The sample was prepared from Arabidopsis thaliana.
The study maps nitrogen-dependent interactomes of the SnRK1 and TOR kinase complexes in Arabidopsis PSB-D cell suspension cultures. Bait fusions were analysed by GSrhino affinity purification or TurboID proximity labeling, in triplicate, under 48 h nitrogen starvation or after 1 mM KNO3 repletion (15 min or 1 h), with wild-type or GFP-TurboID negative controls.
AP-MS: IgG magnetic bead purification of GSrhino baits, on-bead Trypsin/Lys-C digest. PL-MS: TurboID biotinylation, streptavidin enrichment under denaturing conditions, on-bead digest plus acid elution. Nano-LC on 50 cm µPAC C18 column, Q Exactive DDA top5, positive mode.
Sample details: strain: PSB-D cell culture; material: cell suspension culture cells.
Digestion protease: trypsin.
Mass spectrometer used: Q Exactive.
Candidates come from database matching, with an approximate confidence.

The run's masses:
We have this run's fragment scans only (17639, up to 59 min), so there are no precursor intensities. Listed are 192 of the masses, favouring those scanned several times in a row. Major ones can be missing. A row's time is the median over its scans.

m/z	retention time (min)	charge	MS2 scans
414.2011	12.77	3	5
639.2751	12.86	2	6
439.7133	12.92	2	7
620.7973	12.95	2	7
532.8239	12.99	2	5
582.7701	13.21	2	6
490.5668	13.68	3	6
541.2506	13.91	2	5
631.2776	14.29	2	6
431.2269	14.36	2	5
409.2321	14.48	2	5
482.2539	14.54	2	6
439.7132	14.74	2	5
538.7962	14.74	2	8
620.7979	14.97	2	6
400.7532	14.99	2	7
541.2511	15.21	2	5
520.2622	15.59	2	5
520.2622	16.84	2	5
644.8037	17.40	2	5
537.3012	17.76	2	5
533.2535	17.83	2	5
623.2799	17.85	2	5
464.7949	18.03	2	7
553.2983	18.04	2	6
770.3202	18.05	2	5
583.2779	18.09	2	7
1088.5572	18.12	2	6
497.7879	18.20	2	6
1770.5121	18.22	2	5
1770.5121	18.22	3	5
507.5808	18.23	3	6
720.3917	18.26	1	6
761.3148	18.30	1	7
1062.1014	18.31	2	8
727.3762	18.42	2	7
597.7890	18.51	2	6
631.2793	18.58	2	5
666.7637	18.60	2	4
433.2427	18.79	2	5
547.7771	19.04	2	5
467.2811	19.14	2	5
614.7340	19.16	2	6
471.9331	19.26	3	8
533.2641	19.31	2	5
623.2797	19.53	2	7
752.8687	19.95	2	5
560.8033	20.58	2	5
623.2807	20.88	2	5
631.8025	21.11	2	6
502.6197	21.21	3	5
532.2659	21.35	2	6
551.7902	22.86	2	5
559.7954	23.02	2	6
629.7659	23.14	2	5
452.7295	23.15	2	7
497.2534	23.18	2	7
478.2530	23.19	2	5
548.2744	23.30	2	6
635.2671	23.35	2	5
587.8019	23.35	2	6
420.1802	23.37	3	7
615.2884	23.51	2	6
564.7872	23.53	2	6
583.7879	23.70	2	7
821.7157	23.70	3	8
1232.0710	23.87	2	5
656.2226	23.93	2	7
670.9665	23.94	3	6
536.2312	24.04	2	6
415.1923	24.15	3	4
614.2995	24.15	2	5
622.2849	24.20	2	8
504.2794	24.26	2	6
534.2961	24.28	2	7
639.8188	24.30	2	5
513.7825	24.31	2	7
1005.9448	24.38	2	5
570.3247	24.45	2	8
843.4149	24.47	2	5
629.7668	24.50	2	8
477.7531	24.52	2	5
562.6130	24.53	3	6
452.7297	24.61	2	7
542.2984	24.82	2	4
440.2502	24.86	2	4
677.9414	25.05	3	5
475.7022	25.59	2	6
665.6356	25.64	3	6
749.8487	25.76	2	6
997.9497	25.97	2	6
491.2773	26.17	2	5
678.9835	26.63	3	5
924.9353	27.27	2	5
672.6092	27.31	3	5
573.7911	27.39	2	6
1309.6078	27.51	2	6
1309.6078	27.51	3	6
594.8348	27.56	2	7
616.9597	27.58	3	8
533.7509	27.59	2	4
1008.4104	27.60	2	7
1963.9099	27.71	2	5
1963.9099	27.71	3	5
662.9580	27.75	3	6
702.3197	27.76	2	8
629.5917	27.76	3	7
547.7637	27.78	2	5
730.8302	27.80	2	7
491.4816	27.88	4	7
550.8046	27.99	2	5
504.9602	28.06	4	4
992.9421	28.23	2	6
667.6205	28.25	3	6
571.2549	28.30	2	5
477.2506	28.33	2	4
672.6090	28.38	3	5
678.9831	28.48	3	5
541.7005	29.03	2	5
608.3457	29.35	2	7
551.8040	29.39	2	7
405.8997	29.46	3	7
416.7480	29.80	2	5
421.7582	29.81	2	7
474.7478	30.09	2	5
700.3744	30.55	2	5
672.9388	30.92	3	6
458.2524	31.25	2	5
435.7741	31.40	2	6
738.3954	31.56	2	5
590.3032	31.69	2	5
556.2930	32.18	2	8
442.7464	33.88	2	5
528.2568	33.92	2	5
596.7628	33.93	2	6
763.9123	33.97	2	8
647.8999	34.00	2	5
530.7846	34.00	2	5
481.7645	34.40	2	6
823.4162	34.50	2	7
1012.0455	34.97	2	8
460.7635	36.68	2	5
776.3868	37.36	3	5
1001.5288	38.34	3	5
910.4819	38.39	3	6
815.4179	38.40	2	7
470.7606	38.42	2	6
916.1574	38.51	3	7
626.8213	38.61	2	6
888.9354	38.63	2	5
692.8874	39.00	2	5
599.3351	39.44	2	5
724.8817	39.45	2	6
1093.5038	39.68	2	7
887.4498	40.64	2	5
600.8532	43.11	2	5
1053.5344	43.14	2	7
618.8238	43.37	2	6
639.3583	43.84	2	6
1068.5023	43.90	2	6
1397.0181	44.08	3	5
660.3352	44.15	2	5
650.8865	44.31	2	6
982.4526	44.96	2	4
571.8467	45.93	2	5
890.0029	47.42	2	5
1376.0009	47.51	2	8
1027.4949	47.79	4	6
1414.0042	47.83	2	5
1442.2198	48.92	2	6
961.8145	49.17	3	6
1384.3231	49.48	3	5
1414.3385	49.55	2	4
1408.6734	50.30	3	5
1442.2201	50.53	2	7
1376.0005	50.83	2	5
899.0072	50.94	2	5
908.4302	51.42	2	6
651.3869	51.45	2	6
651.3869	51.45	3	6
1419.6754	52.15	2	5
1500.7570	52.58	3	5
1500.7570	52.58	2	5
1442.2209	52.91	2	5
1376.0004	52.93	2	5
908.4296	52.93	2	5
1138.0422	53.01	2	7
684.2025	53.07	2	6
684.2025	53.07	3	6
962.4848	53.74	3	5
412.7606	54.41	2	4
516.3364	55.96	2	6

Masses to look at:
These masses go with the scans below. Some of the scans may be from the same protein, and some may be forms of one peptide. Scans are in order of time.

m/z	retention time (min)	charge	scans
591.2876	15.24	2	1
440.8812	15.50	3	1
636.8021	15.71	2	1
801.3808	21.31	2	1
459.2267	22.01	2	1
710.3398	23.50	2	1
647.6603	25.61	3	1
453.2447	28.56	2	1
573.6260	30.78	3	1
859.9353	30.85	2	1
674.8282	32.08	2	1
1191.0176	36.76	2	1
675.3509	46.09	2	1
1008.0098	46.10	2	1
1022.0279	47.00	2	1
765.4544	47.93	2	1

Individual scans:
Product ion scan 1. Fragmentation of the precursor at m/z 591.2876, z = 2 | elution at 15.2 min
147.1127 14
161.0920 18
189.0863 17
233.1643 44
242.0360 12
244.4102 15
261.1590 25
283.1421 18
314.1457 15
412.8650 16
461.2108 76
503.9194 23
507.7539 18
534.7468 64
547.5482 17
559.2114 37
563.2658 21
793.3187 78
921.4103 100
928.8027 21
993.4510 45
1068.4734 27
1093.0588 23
Top candidate: IFKDDASEEK - confident
Source protein: T-complex protein 1 subunit beta (CCT2, Q940P8)
Marked peaks: 147.1127 (y1) | 233.1643 (a2) | 261.1590 (b2) | 461.2108 (y8^2) | 534.7468 (y9^2) | 563.2658 (y5) | 793.3187 (y7) | 921.4103 (y8) | 1068.4734 (y9)

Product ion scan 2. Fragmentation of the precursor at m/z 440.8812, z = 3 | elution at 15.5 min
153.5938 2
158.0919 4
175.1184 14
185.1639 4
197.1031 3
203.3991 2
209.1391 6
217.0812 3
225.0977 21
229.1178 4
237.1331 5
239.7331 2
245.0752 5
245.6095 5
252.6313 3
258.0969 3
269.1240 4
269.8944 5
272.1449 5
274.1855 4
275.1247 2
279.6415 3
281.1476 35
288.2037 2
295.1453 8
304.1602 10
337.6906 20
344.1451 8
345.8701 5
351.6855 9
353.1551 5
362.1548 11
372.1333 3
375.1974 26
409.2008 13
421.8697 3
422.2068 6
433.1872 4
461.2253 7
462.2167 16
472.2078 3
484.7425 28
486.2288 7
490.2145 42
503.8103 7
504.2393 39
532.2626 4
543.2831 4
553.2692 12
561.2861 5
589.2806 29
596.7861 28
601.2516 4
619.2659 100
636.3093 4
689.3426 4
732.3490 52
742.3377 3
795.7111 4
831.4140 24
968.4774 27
Top candidate: GASHHVLDEAER - confident
Source protein: T-complex protein 1 subunit beta (CCT2, Q940P8)
Marked peaks: 158.0919 (y1-NH3) | 175.1184 (y1) | 197.1031 (internal-SH-CO) | 209.1391 (internal-HV-CO) | 217.0812 (internal-DE-CO) | 225.0977 (internal-SH) | 229.1178 (internal-LD) | 237.1331 (internal-HV) | 245.0752 (internal-DE) | 245.6095 (b5^2) | 275.1247 (internal-HH) | 295.1453 (b6^2) | 304.1602 (y2) | 344.1451 (internal-SHH-H2O) | 351.6855 (b7^2) | 353.1551 (b4) | 362.1548 (internal-SHH) | 375.1974 (y3) | 409.2008 (b8^2) | 421.8697 (y11^3) | 461.2253 (internal-SHHV) | 462.2167 (a5) | 472.2078 (b5-H2O) | 484.7425 (y8^2) | 486.2288 (y4-H2O) | 490.2145 (b5) | 504.2393 (y4) | 553.2692 (y9^2) | 561.2861 (a6) | 589.2806 (b6) | 596.7861 (y10^2) | 601.2516 (y5-H2O) | 619.2659 (y5) | 732.3490 (y6) | 831.4140 (y7) | 968.4774 (y8)

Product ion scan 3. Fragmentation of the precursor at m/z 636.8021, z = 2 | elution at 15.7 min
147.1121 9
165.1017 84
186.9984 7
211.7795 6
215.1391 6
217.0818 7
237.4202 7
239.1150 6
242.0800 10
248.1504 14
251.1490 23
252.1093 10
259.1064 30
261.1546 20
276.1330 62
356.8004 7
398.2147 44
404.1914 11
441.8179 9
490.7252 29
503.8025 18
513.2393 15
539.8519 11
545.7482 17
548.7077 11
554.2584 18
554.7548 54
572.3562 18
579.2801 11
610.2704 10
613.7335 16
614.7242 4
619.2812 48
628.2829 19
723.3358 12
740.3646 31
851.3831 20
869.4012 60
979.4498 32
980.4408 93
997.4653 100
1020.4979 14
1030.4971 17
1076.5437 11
Top candidate: FQQENLDHNK - confident
Source protein: Probable aldo-keto reductase 3 (At1g60690, O22707) (or a close relative)
Marked peaks: 147.1121 (y1) | 252.1093 (internal-HN) | 259.1064 (b2-NH3) | 261.1546 (y2) | 276.1330 (b2) | 398.2147 (y3) | 404.1914 (b3) | 490.7252 (y8-NH3^2) | 513.2393 (y4) | 554.2584 (y9-H2O^2) | 628.2829 (p-NH3^2) | 723.3358 (y6-NH3) | 740.3646 (y6) | 869.4012 (y7) | 979.4498 (y8-H2O) | 980.4408 (y8-NH3) | 997.4653 (y8)

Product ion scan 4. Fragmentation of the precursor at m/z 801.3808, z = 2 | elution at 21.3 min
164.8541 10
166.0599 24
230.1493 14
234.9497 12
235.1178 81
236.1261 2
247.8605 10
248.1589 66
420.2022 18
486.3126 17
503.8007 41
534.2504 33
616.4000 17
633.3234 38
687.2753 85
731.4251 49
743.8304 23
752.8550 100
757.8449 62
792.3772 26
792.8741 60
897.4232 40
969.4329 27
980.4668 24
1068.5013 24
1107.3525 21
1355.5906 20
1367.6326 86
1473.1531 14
Top candidate: PHDNQLTYVNGDTK - confident
Source protein: Gb|AAD14519.1 (At5g09620, Q9LXC6)
Marked peaks: 230.1493 (y2-H2O) | 235.1178 (b2) | 248.1589 (y2) | 420.2022 (y4) | 534.2504 (y5) | 633.3234 (y6) | 752.8550 (y13^2) | 792.3772 (p-H2O^2) | 792.8741 (p-NH3^2) | 897.4232 (y8) | 969.4329 (b8) | 1068.5013 (b9) | 1367.6326 (y12)

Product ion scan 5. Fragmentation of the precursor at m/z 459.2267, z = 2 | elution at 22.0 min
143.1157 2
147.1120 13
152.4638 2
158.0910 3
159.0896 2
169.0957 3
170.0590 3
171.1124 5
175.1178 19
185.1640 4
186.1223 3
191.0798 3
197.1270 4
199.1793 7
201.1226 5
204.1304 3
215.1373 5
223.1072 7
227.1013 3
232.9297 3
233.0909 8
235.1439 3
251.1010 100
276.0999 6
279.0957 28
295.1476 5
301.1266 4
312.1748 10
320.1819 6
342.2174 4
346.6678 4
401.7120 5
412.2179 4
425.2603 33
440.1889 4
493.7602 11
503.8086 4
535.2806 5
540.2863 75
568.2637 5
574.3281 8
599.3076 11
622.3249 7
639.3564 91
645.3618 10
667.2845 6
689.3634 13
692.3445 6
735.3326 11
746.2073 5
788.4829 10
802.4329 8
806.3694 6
Top candidate: DYVDLHR - confident
Source protein: Syntaxin-81 (SYP81, P59277)
Marked peaks: 158.0910 (y1-NH3) | 175.1178 (y1) | 251.1010 (a2) | 279.0957 (b2) | 295.1476 (y2-NH3) | 312.1748 (y2) | 320.1819 (y5^2) | 401.7120 (y6^2) | 425.2603 (y3) | 540.2863 (y4) | 622.3249 (y5-NH3) | 639.3564 (y5)

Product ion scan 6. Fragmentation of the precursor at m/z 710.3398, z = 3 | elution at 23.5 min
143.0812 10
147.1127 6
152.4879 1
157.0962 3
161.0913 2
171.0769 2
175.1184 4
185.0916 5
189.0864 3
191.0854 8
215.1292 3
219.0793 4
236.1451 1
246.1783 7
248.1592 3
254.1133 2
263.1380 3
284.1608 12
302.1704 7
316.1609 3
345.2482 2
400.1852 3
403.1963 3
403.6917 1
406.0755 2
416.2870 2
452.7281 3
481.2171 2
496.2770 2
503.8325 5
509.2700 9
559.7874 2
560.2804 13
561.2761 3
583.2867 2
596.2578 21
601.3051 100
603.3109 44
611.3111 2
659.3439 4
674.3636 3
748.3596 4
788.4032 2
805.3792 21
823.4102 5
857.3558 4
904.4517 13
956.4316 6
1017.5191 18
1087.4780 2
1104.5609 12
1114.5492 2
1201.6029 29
Top candidate: unidentified

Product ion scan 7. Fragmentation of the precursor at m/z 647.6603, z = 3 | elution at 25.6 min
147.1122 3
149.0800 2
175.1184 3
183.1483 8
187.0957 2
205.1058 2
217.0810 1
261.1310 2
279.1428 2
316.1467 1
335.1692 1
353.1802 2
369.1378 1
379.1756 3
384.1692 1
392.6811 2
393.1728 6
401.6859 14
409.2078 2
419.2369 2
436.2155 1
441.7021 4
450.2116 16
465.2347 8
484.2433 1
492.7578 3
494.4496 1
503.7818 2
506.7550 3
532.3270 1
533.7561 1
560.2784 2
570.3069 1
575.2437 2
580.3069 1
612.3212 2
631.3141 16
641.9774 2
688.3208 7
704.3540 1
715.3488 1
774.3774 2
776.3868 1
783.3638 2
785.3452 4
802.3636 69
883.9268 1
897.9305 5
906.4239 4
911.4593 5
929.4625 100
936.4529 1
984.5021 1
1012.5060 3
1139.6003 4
Top candidate: SDRDTLNPIPSRPESEK - probable
Source protein: Gb|AAD14519.1 (At5g09620, Q9LXC6)
Marked peaks: 147.1122 (y1) | 217.0810 (internal-DT) | 392.6811 (b7-H2O^2) | 393.1728 (b7-NH3^2) | 401.6859 (b7^2) | 441.7021 (b8-NH3^2) | 450.2116 (b8^2) | 465.2347 (y8^2) | 506.7550 (b9^2) | 570.3069 (y10^2) | 575.2437 (b5) | 580.3069 (y15^3) | 641.9774 (p-NH3^3) | 688.3208 (b6) | 785.3452 (b7-NH3) | 802.3636 (b7) | 897.9305 (b16^2) | 911.4593 (y8-H2O) | 929.4625 (y8) | 984.5021 (a9) | 1012.5060 (b9) | 1139.6003 (y10)

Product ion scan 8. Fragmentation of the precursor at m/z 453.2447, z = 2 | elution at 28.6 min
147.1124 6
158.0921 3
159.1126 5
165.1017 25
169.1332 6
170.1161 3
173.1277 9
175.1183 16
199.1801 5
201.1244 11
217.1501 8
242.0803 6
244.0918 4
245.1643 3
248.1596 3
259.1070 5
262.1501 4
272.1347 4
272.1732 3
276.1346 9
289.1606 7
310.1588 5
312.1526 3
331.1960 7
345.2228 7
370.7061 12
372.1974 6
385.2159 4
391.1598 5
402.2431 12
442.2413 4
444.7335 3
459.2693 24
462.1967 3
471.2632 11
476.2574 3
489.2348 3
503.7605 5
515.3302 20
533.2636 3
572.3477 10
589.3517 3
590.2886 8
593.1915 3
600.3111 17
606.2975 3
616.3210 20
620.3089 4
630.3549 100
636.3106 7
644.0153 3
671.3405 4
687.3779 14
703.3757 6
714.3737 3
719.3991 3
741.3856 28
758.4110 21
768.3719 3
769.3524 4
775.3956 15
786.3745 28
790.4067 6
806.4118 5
Top candidate: FQDIINR - confident
Source protein: Syntaxin-81 (SYP81, P59277)
Marked peaks: 158.0921 (y1-NH3) | 175.1183 (y1) | 244.0918 (internal-QD) | 259.1070 (b2-NH3) | 272.1347 (y2-NH3) | 276.1346 (b2) | 289.1606 (y2) | 370.7061 (y6-H2O^2) | 385.2159 (y3-NH3) | 391.1598 (b3) | 402.2431 (y3) | 444.7335 (p-NH3^2) | 515.3302 (y4) | 630.3549 (y5) | 741.3856 (y6-NH3) | 758.4110 (y6)

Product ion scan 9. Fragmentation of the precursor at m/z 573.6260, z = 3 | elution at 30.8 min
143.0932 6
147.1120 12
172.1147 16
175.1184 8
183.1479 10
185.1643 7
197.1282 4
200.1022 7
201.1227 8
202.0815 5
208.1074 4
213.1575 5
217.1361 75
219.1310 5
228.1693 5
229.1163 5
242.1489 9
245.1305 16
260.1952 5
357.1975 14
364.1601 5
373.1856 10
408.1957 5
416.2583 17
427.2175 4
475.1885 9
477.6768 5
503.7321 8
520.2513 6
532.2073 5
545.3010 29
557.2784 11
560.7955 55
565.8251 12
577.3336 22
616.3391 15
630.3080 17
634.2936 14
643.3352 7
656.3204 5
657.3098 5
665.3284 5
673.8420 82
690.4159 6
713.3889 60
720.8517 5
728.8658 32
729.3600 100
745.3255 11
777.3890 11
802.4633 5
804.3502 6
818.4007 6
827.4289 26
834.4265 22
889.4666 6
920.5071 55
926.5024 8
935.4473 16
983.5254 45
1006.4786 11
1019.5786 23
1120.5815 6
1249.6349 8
Top candidate: MLQPEHGVNPAEIQR - confident
Source protein: Gb|AAD14519.1 (At5g09620, Q9LXC6)
Marked peaks: 175.1184 (y1) | 217.1361 (a2) | 242.1489 (internal-LQ) | 245.1305 (b2) | 357.1975 (y6^2) | 364.1601 (internal-PEH) | 373.1856 (b3) | 408.1957 (internal-HGVN) | 416.2583 (y3) | 520.2513 (internal-PEHGV) | 545.3010 (y4) | 560.7955 (y10^2) | 616.3391 (y5) | 634.2936 (internal-PEHGVN) | 665.3284 (y12-NH3^2) | 673.8420 (y12^2) | 713.3889 (y6) | 728.8658 (y13-H2O^2) | 729.3600 (y13-NH3^2) | 827.4289 (y7) | 926.5024 (y8) | 983.5254 (y9) | 1006.4786 (b9) | 1120.5815 (y10) | 1249.6349 (y11)

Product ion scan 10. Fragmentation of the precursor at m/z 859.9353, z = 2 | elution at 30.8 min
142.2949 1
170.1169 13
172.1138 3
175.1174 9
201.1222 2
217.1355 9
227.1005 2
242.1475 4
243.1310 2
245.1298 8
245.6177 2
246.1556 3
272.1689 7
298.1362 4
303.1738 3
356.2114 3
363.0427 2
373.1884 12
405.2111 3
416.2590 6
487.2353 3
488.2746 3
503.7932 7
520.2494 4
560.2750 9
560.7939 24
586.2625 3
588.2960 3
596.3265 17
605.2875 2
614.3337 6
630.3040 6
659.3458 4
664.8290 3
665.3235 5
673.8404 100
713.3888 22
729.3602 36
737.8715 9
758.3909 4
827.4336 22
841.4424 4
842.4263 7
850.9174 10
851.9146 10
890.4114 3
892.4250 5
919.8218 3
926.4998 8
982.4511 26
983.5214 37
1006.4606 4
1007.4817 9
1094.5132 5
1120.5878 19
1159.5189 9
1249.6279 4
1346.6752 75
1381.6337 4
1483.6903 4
Same neutral mass as scan 9, at another charge and at about the same time. The peaks in common include scan 9's y6, y7, y8, y9, y10, y10^2, y11 and y12^2.
Top candidate: MLQPEHGVNPAEIQR - confident
Source protein: Gb|AAD14519.1 (At5g09620, Q9LXC6)
Marked peaks: 175.1174 (y1) | 217.1355 (a2) | 227.1005 (internal-PE) | 242.1475 (internal-LQ) | 243.1310 (internal-EI) | 245.1298 (b2) | 298.1362 (internal-PAE) | 303.1738 (y2) | 373.1884 (b3) | 405.2111 (y7-H2O^2) | 416.2590 (y3) | 520.2494 (internal-PEHGV) | 560.7939 (y10^2) | 664.8290 (y12-H2O^2) | 665.3235 (y12-NH3^2) | 673.8404 (y12^2) | 713.3888 (y6) | 729.3602 (y13-NH3^2) | 737.8715 (y13^2) | 827.4336 (y7) | 850.9174 (p-H2O^2) | 892.4250 (b8) | 926.4998 (y8) | 983.5214 (y9) | 1006.4606 (b9) | 1120.5878 (y10) | 1249.6279 (y11) | 1346.6752 (y12)

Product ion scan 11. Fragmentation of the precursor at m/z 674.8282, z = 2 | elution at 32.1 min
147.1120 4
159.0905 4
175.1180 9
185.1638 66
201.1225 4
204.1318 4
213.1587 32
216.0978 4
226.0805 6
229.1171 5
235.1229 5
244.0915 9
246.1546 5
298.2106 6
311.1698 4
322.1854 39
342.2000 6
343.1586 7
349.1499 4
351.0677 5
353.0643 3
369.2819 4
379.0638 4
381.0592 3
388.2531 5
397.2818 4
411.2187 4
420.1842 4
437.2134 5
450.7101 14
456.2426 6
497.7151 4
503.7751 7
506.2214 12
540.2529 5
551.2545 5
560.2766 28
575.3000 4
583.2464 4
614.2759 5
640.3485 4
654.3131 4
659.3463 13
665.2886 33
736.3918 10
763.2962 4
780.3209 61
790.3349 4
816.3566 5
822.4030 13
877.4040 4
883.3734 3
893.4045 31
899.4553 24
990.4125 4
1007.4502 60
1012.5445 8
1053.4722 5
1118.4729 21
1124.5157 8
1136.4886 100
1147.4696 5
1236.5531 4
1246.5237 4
Top candidate: LVENLDNNDFR - confident
Source protein: Probable aldo-keto reductase 3 (At1g60690, O22707)
Marked peaks: 175.1180 (y1) | 185.1638 (a2) | 201.1225 (internal-VE-CO) | 213.1587 (b2) | 216.0978 (internal-EN-CO) | 226.0805 (internal-EN-H2O) | 229.1171 (internal-VE) | 244.0915 (internal-EN) | 322.1854 (y2) | 342.2000 (b3) | 343.1586 (internal-VEN) | 420.1842 (y3-NH3) | 437.2134 (y3) | 456.2426 (b4) | 551.2545 (y4) | 763.2962 (y6-NH3) | 780.3209 (y6) | 893.4045 (y7) | 990.4125 (y8-NH3) | 1007.4502 (y8) | 1118.4729 (y9-H2O) | 1136.4886 (y9)

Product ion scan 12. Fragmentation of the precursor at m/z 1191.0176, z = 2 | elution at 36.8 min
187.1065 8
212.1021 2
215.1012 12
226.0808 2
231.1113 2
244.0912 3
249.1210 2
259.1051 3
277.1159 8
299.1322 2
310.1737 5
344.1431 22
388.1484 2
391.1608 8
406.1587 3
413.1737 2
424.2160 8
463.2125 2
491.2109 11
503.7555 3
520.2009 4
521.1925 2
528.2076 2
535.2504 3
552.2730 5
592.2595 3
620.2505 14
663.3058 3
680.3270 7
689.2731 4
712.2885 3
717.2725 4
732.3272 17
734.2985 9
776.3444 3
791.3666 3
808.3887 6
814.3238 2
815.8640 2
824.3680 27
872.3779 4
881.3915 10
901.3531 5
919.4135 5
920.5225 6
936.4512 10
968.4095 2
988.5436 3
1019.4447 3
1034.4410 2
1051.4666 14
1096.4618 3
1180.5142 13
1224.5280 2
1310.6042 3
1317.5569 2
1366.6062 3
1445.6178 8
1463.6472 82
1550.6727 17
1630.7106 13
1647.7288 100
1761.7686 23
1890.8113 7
Top candidate: DVEFENPSPWEDQQQQNYK - confident
Source protein: Gb|AAD14519.1 (At5g09620, Q9LXC6)
Marked peaks: 187.1065 (a2) | 212.1021 (internal-NP) | 215.1012 (b2) | 226.0808 (internal-EN-H2O) | 244.0912 (internal-EN) | 249.1210 (internal-EF-CO) | 259.1051 (internal-EF-H2O) | 277.1159 (internal-EF) | 299.1322 (internal-NPS) | 310.1737 (y2) | 344.1431 (b3) | 388.1484 (internal-EFE-H2O) | 391.1608 (internal-FEN) | 406.1587 (internal-EFE) | 424.2160 (y3) | 463.2125 (a4) | 491.2109 (b4) | 520.2009 (internal-EFEN) | 528.2076 (internal-PWED) | 535.2504 (y4-NH3) | 552.2730 (y4) | 592.2595 (a5) | 620.2505 (b5) | 663.3058 (y5-NH3) | 680.3270 (y5) | 712.2885 (internal-PSPWED) | 717.2725 (b6-NH3) | 732.3272 (y11^2) | 734.2985 (b6) | 791.3666 (y6-NH3) | 808.3887 (y6) | 814.3238 (b7-NH3) | 824.3680 (y13^2) | 872.3779 (y14-H2O^2) | 881.3915 (y14^2) | 901.3531 (b8-NH3) | 919.4135 (y7-NH3) | 936.4512 (y7) | 1019.4447 (y16^2) | 1034.4410 (y8-NH3) | 1051.4666 (y8) | 1180.5142 (y9) | 1463.6472 (y11) | 1550.6727 (y12) | 1630.7106 (y13-NH3) | 1647.7288 (y13) | 1761.7686 (y14) | 1890.8113 (y15)

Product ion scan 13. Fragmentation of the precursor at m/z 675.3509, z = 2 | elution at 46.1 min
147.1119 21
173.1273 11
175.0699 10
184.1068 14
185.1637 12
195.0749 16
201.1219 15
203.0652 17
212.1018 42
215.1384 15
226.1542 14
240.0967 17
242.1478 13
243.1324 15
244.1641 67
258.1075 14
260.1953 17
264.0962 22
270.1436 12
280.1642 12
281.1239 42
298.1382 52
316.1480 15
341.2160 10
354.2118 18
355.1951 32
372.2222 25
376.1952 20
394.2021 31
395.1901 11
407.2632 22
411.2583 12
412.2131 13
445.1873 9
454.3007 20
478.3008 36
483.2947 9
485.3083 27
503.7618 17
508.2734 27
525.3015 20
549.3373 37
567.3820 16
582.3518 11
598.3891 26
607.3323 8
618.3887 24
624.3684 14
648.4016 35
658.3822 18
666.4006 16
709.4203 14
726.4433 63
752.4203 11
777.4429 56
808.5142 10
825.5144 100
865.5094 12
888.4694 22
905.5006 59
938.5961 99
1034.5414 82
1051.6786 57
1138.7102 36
Top candidate: DSIEQEVAAFIK - confident
Source protein: Syntaxin-81 (SYP81, P59277)
Marked peaks: 147.1119 (y1) | 175.0699 (a2) | 203.0652 (b2) | 242.1478 (internal-VAA) | 260.1953 (y2) | 298.1382 (b3-H2O) | 316.1480 (b3) | 407.2632 (y3) | 445.1873 (b4) | 478.3008 (y4) | 549.3373 (y5) | 648.4016 (y6) | 777.4429 (y7) | 888.4694 (y8-NH3) | 905.5006 (y8) | 1034.5414 (y9)
Further peaks fit a co-eluting peptide: NPSLLVQLLQPK [z=2] - 212.1018 (b2) | 244.1641 (y2) | 372.2222 (y3) | 412.2131 (b4) | 485.3083 (y4) | 525.3015 (b5) | 598.3891 (y5) | 624.3684 (b6) | 726.4433 (y6) | 752.4203 (b7) | 825.5144 (y7) | 865.5094 (b8) | 938.5961 (y8) | 1051.6786 (y9) | 1138.7102 (y10)

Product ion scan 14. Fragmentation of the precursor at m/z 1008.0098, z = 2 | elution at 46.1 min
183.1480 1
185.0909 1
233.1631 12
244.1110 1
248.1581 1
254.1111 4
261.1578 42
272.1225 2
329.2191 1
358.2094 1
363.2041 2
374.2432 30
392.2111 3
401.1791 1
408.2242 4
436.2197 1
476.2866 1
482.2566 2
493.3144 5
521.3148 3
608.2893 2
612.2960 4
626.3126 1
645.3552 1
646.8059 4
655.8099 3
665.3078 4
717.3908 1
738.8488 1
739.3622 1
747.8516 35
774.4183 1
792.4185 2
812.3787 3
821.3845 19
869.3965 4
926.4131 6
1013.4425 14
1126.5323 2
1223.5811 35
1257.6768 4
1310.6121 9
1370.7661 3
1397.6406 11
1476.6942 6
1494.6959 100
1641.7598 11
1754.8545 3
Top candidate: LFLFPSSPISGGFGSEGSTK - confident
Source protein: Gb|AAD14519.1 (At5g09620, Q9LXC6)
Marked peaks: 185.0909 (internal-PS) | 233.1631 (a2) | 248.1581 (y2) | 254.1111 (internal-PSS-H2O) | 261.1578 (b2) | 272.1225 (internal-PSS) | 358.2094 (internal-LFP) | 374.2432 (b3) | 392.2111 (y4) | 408.2242 (internal-FLF) | 482.2566 (internal-PSSPI) | 493.3144 (a4) | 521.3148 (b4) | 608.2893 (y6) | 612.2960 (y13^2) | 646.8059 (y14-H2O^2) | 655.8099 (y14^2) | 665.3078 (y7) | 738.8488 (y16-H2O^2) | 747.8516 (y16^2) | 774.4183 (b7-H2O) | 792.4185 (b7) | 812.3787 (y8) | 821.3845 (y17^2) | 869.3965 (y9) | 926.4131 (y10) | 1013.4425 (y11) | 1126.5323 (y12) | 1223.5811 (y13) | 1310.6121 (y14) | 1397.6406 (y15) | 1476.6942 (y16-H2O) | 1494.6959 (y16) | 1641.7598 (y17) | 1754.8545 (y18)

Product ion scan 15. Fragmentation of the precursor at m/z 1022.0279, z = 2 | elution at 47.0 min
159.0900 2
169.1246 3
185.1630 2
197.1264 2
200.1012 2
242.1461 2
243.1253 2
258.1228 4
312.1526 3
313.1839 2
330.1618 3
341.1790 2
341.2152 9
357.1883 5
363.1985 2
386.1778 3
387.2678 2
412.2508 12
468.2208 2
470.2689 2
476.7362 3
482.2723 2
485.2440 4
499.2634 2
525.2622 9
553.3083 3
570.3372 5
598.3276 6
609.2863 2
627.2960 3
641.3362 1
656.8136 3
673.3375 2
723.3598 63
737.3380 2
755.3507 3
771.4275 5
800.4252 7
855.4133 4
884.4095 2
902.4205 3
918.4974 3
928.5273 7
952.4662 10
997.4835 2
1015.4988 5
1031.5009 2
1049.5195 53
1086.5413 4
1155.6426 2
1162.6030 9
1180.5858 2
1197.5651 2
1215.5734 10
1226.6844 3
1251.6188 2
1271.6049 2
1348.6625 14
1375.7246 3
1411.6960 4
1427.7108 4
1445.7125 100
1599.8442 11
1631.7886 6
Top candidate: VLQAWPPAMMFPATDIVR - confident
Source protein: hypothetical protein (AT9943_LOCUS11431, A0A7G2EML3)
Marked peaks: 159.0900 (W immonium) | 185.1630 (a2) | 200.1012 (internal-QA) | 242.1461 (internal-LQ) | 258.1228 (internal-AW) | 312.1526 (internal-TDI-H2O) | 313.1839 (internal-LQA) | 330.1618 (internal-TDI) | 341.2152 (b3) | 386.1778 (internal-QAW) | 387.2678 (y3) | 412.2508 (b4) | 499.2634 (internal-LQAW) | 570.3372 (a5) | 598.3276 (b5) | 723.3598 (y13^2) | 771.4275 (y7) | 918.4974 (y8) | 1251.6188 (y11) | 1348.6625 (y12) | 1427.7108 (y13-H2O) | 1445.7125 (y13) | 1631.7886 (y14)

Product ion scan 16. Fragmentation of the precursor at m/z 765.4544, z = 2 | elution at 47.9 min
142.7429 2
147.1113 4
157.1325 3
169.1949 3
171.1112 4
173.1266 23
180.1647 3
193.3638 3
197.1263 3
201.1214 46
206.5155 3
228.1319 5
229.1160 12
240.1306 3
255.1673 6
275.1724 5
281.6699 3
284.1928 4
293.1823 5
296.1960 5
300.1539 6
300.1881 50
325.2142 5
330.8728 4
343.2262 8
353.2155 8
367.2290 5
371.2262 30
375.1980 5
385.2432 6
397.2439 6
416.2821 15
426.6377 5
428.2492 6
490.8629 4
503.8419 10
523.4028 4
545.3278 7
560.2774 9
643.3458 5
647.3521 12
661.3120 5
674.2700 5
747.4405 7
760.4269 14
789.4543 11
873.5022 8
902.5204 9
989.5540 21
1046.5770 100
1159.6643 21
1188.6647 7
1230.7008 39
Top candidate: SLVAIGSLMLEGLVK - confident
Source protein: hypothetical protein (AT9943_LOCUS11431, A0A7G2EML3)
Marked peaks: 147.1113 (y1) | 171.1112 (internal-VA) | 173.1266 (a2) | 201.1214 (b2) | 284.1928 (internal-LVA) | 300.1539 (internal-LEG) | 300.1881 (b3) | 353.2155 (b4-H2O) | 371.2262 (b4) | 416.2821 (y4) | 545.3278 (y5) | 789.4543 (y7) | 902.5204 (y8) | 989.5540 (y9) | 1046.5770 (y10) | 1159.6643 (y11) | 1230.7008 (y12)

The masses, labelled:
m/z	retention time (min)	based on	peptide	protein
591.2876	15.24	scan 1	IFKDDASEEK	CCT2
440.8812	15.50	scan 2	GASHHVLDEAER	CCT2
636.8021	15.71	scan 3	FQQENLDHNK	At1g60690 (or a close relative)
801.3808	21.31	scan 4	PHDNQLTYVNGDTK	Gb|AAD14519.1 (Q9LXC6)
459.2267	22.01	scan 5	DYVDLHR	SYP81
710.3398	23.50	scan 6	no label	-
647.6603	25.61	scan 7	SDRDTLNPIPSRPESEK	Gb|AAD14519.1 (Q9LXC6)
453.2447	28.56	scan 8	FQDIINR	SYP81
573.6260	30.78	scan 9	MLQPEHGVNPAEIQR	Gb|AAD14519.1 (Q9LXC6)
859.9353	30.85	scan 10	MLQPEHGVNPAEIQR	Gb|AAD14519.1 (Q9LXC6)
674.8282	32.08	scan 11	LVENLDNNDFR	At1g60690
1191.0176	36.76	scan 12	DVEFENPSPWEDQQQQNYK	Gb|AAD14519.1 (Q9LXC6)
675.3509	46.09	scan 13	DSIEQEVAAFIK	SYP81
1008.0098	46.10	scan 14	LFLFPSSPISGGFGSEGSTK	Gb|AAD14519.1 (Q9LXC6)
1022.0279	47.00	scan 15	VLQAWPPAMMFPATDIVR	hypothetical protein (A0A7G2EML3)
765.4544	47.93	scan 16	SLVAIGSLMLEGLVK	hypothetical protein (A0A7G2EML3)

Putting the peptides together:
- Scans 1 and 2: 2 peptides of T-complex protein 1 subunit beta (CCT2, Q940P8). These scans cover residues 6-15 and 372-383 of its 527 residues.
- Scans 3 and 11: 2 peptides of Probable aldo-keto reductase 3 (At1g60690, O22707). These scans cover residues 222-232 and 238-247 of its 345 residues. 1 of the peptides could also come from a close relative.
- Scans 4, 7, 9, 10, 12 and 14: 5 peptides of Gb|AAD14519.1 (At5g09620, Q9LXC6). These scans cover residues 21-39, 54-67, 142-178 and 227-241 of its 531 residues.
- Scans 5, 8 and 13: 3 peptides of Syntaxin-81 (SYP81, P59277). These scans cover residues 71-77, 84-95 and 160-166 of its 310 residues.
- Scans 15 and 16: 2 peptides of hypothetical protein (AT9943_LOCUS11431, A0A7G2EML3). These scans cover residues 591-608 and 738-752 of its 788 residues.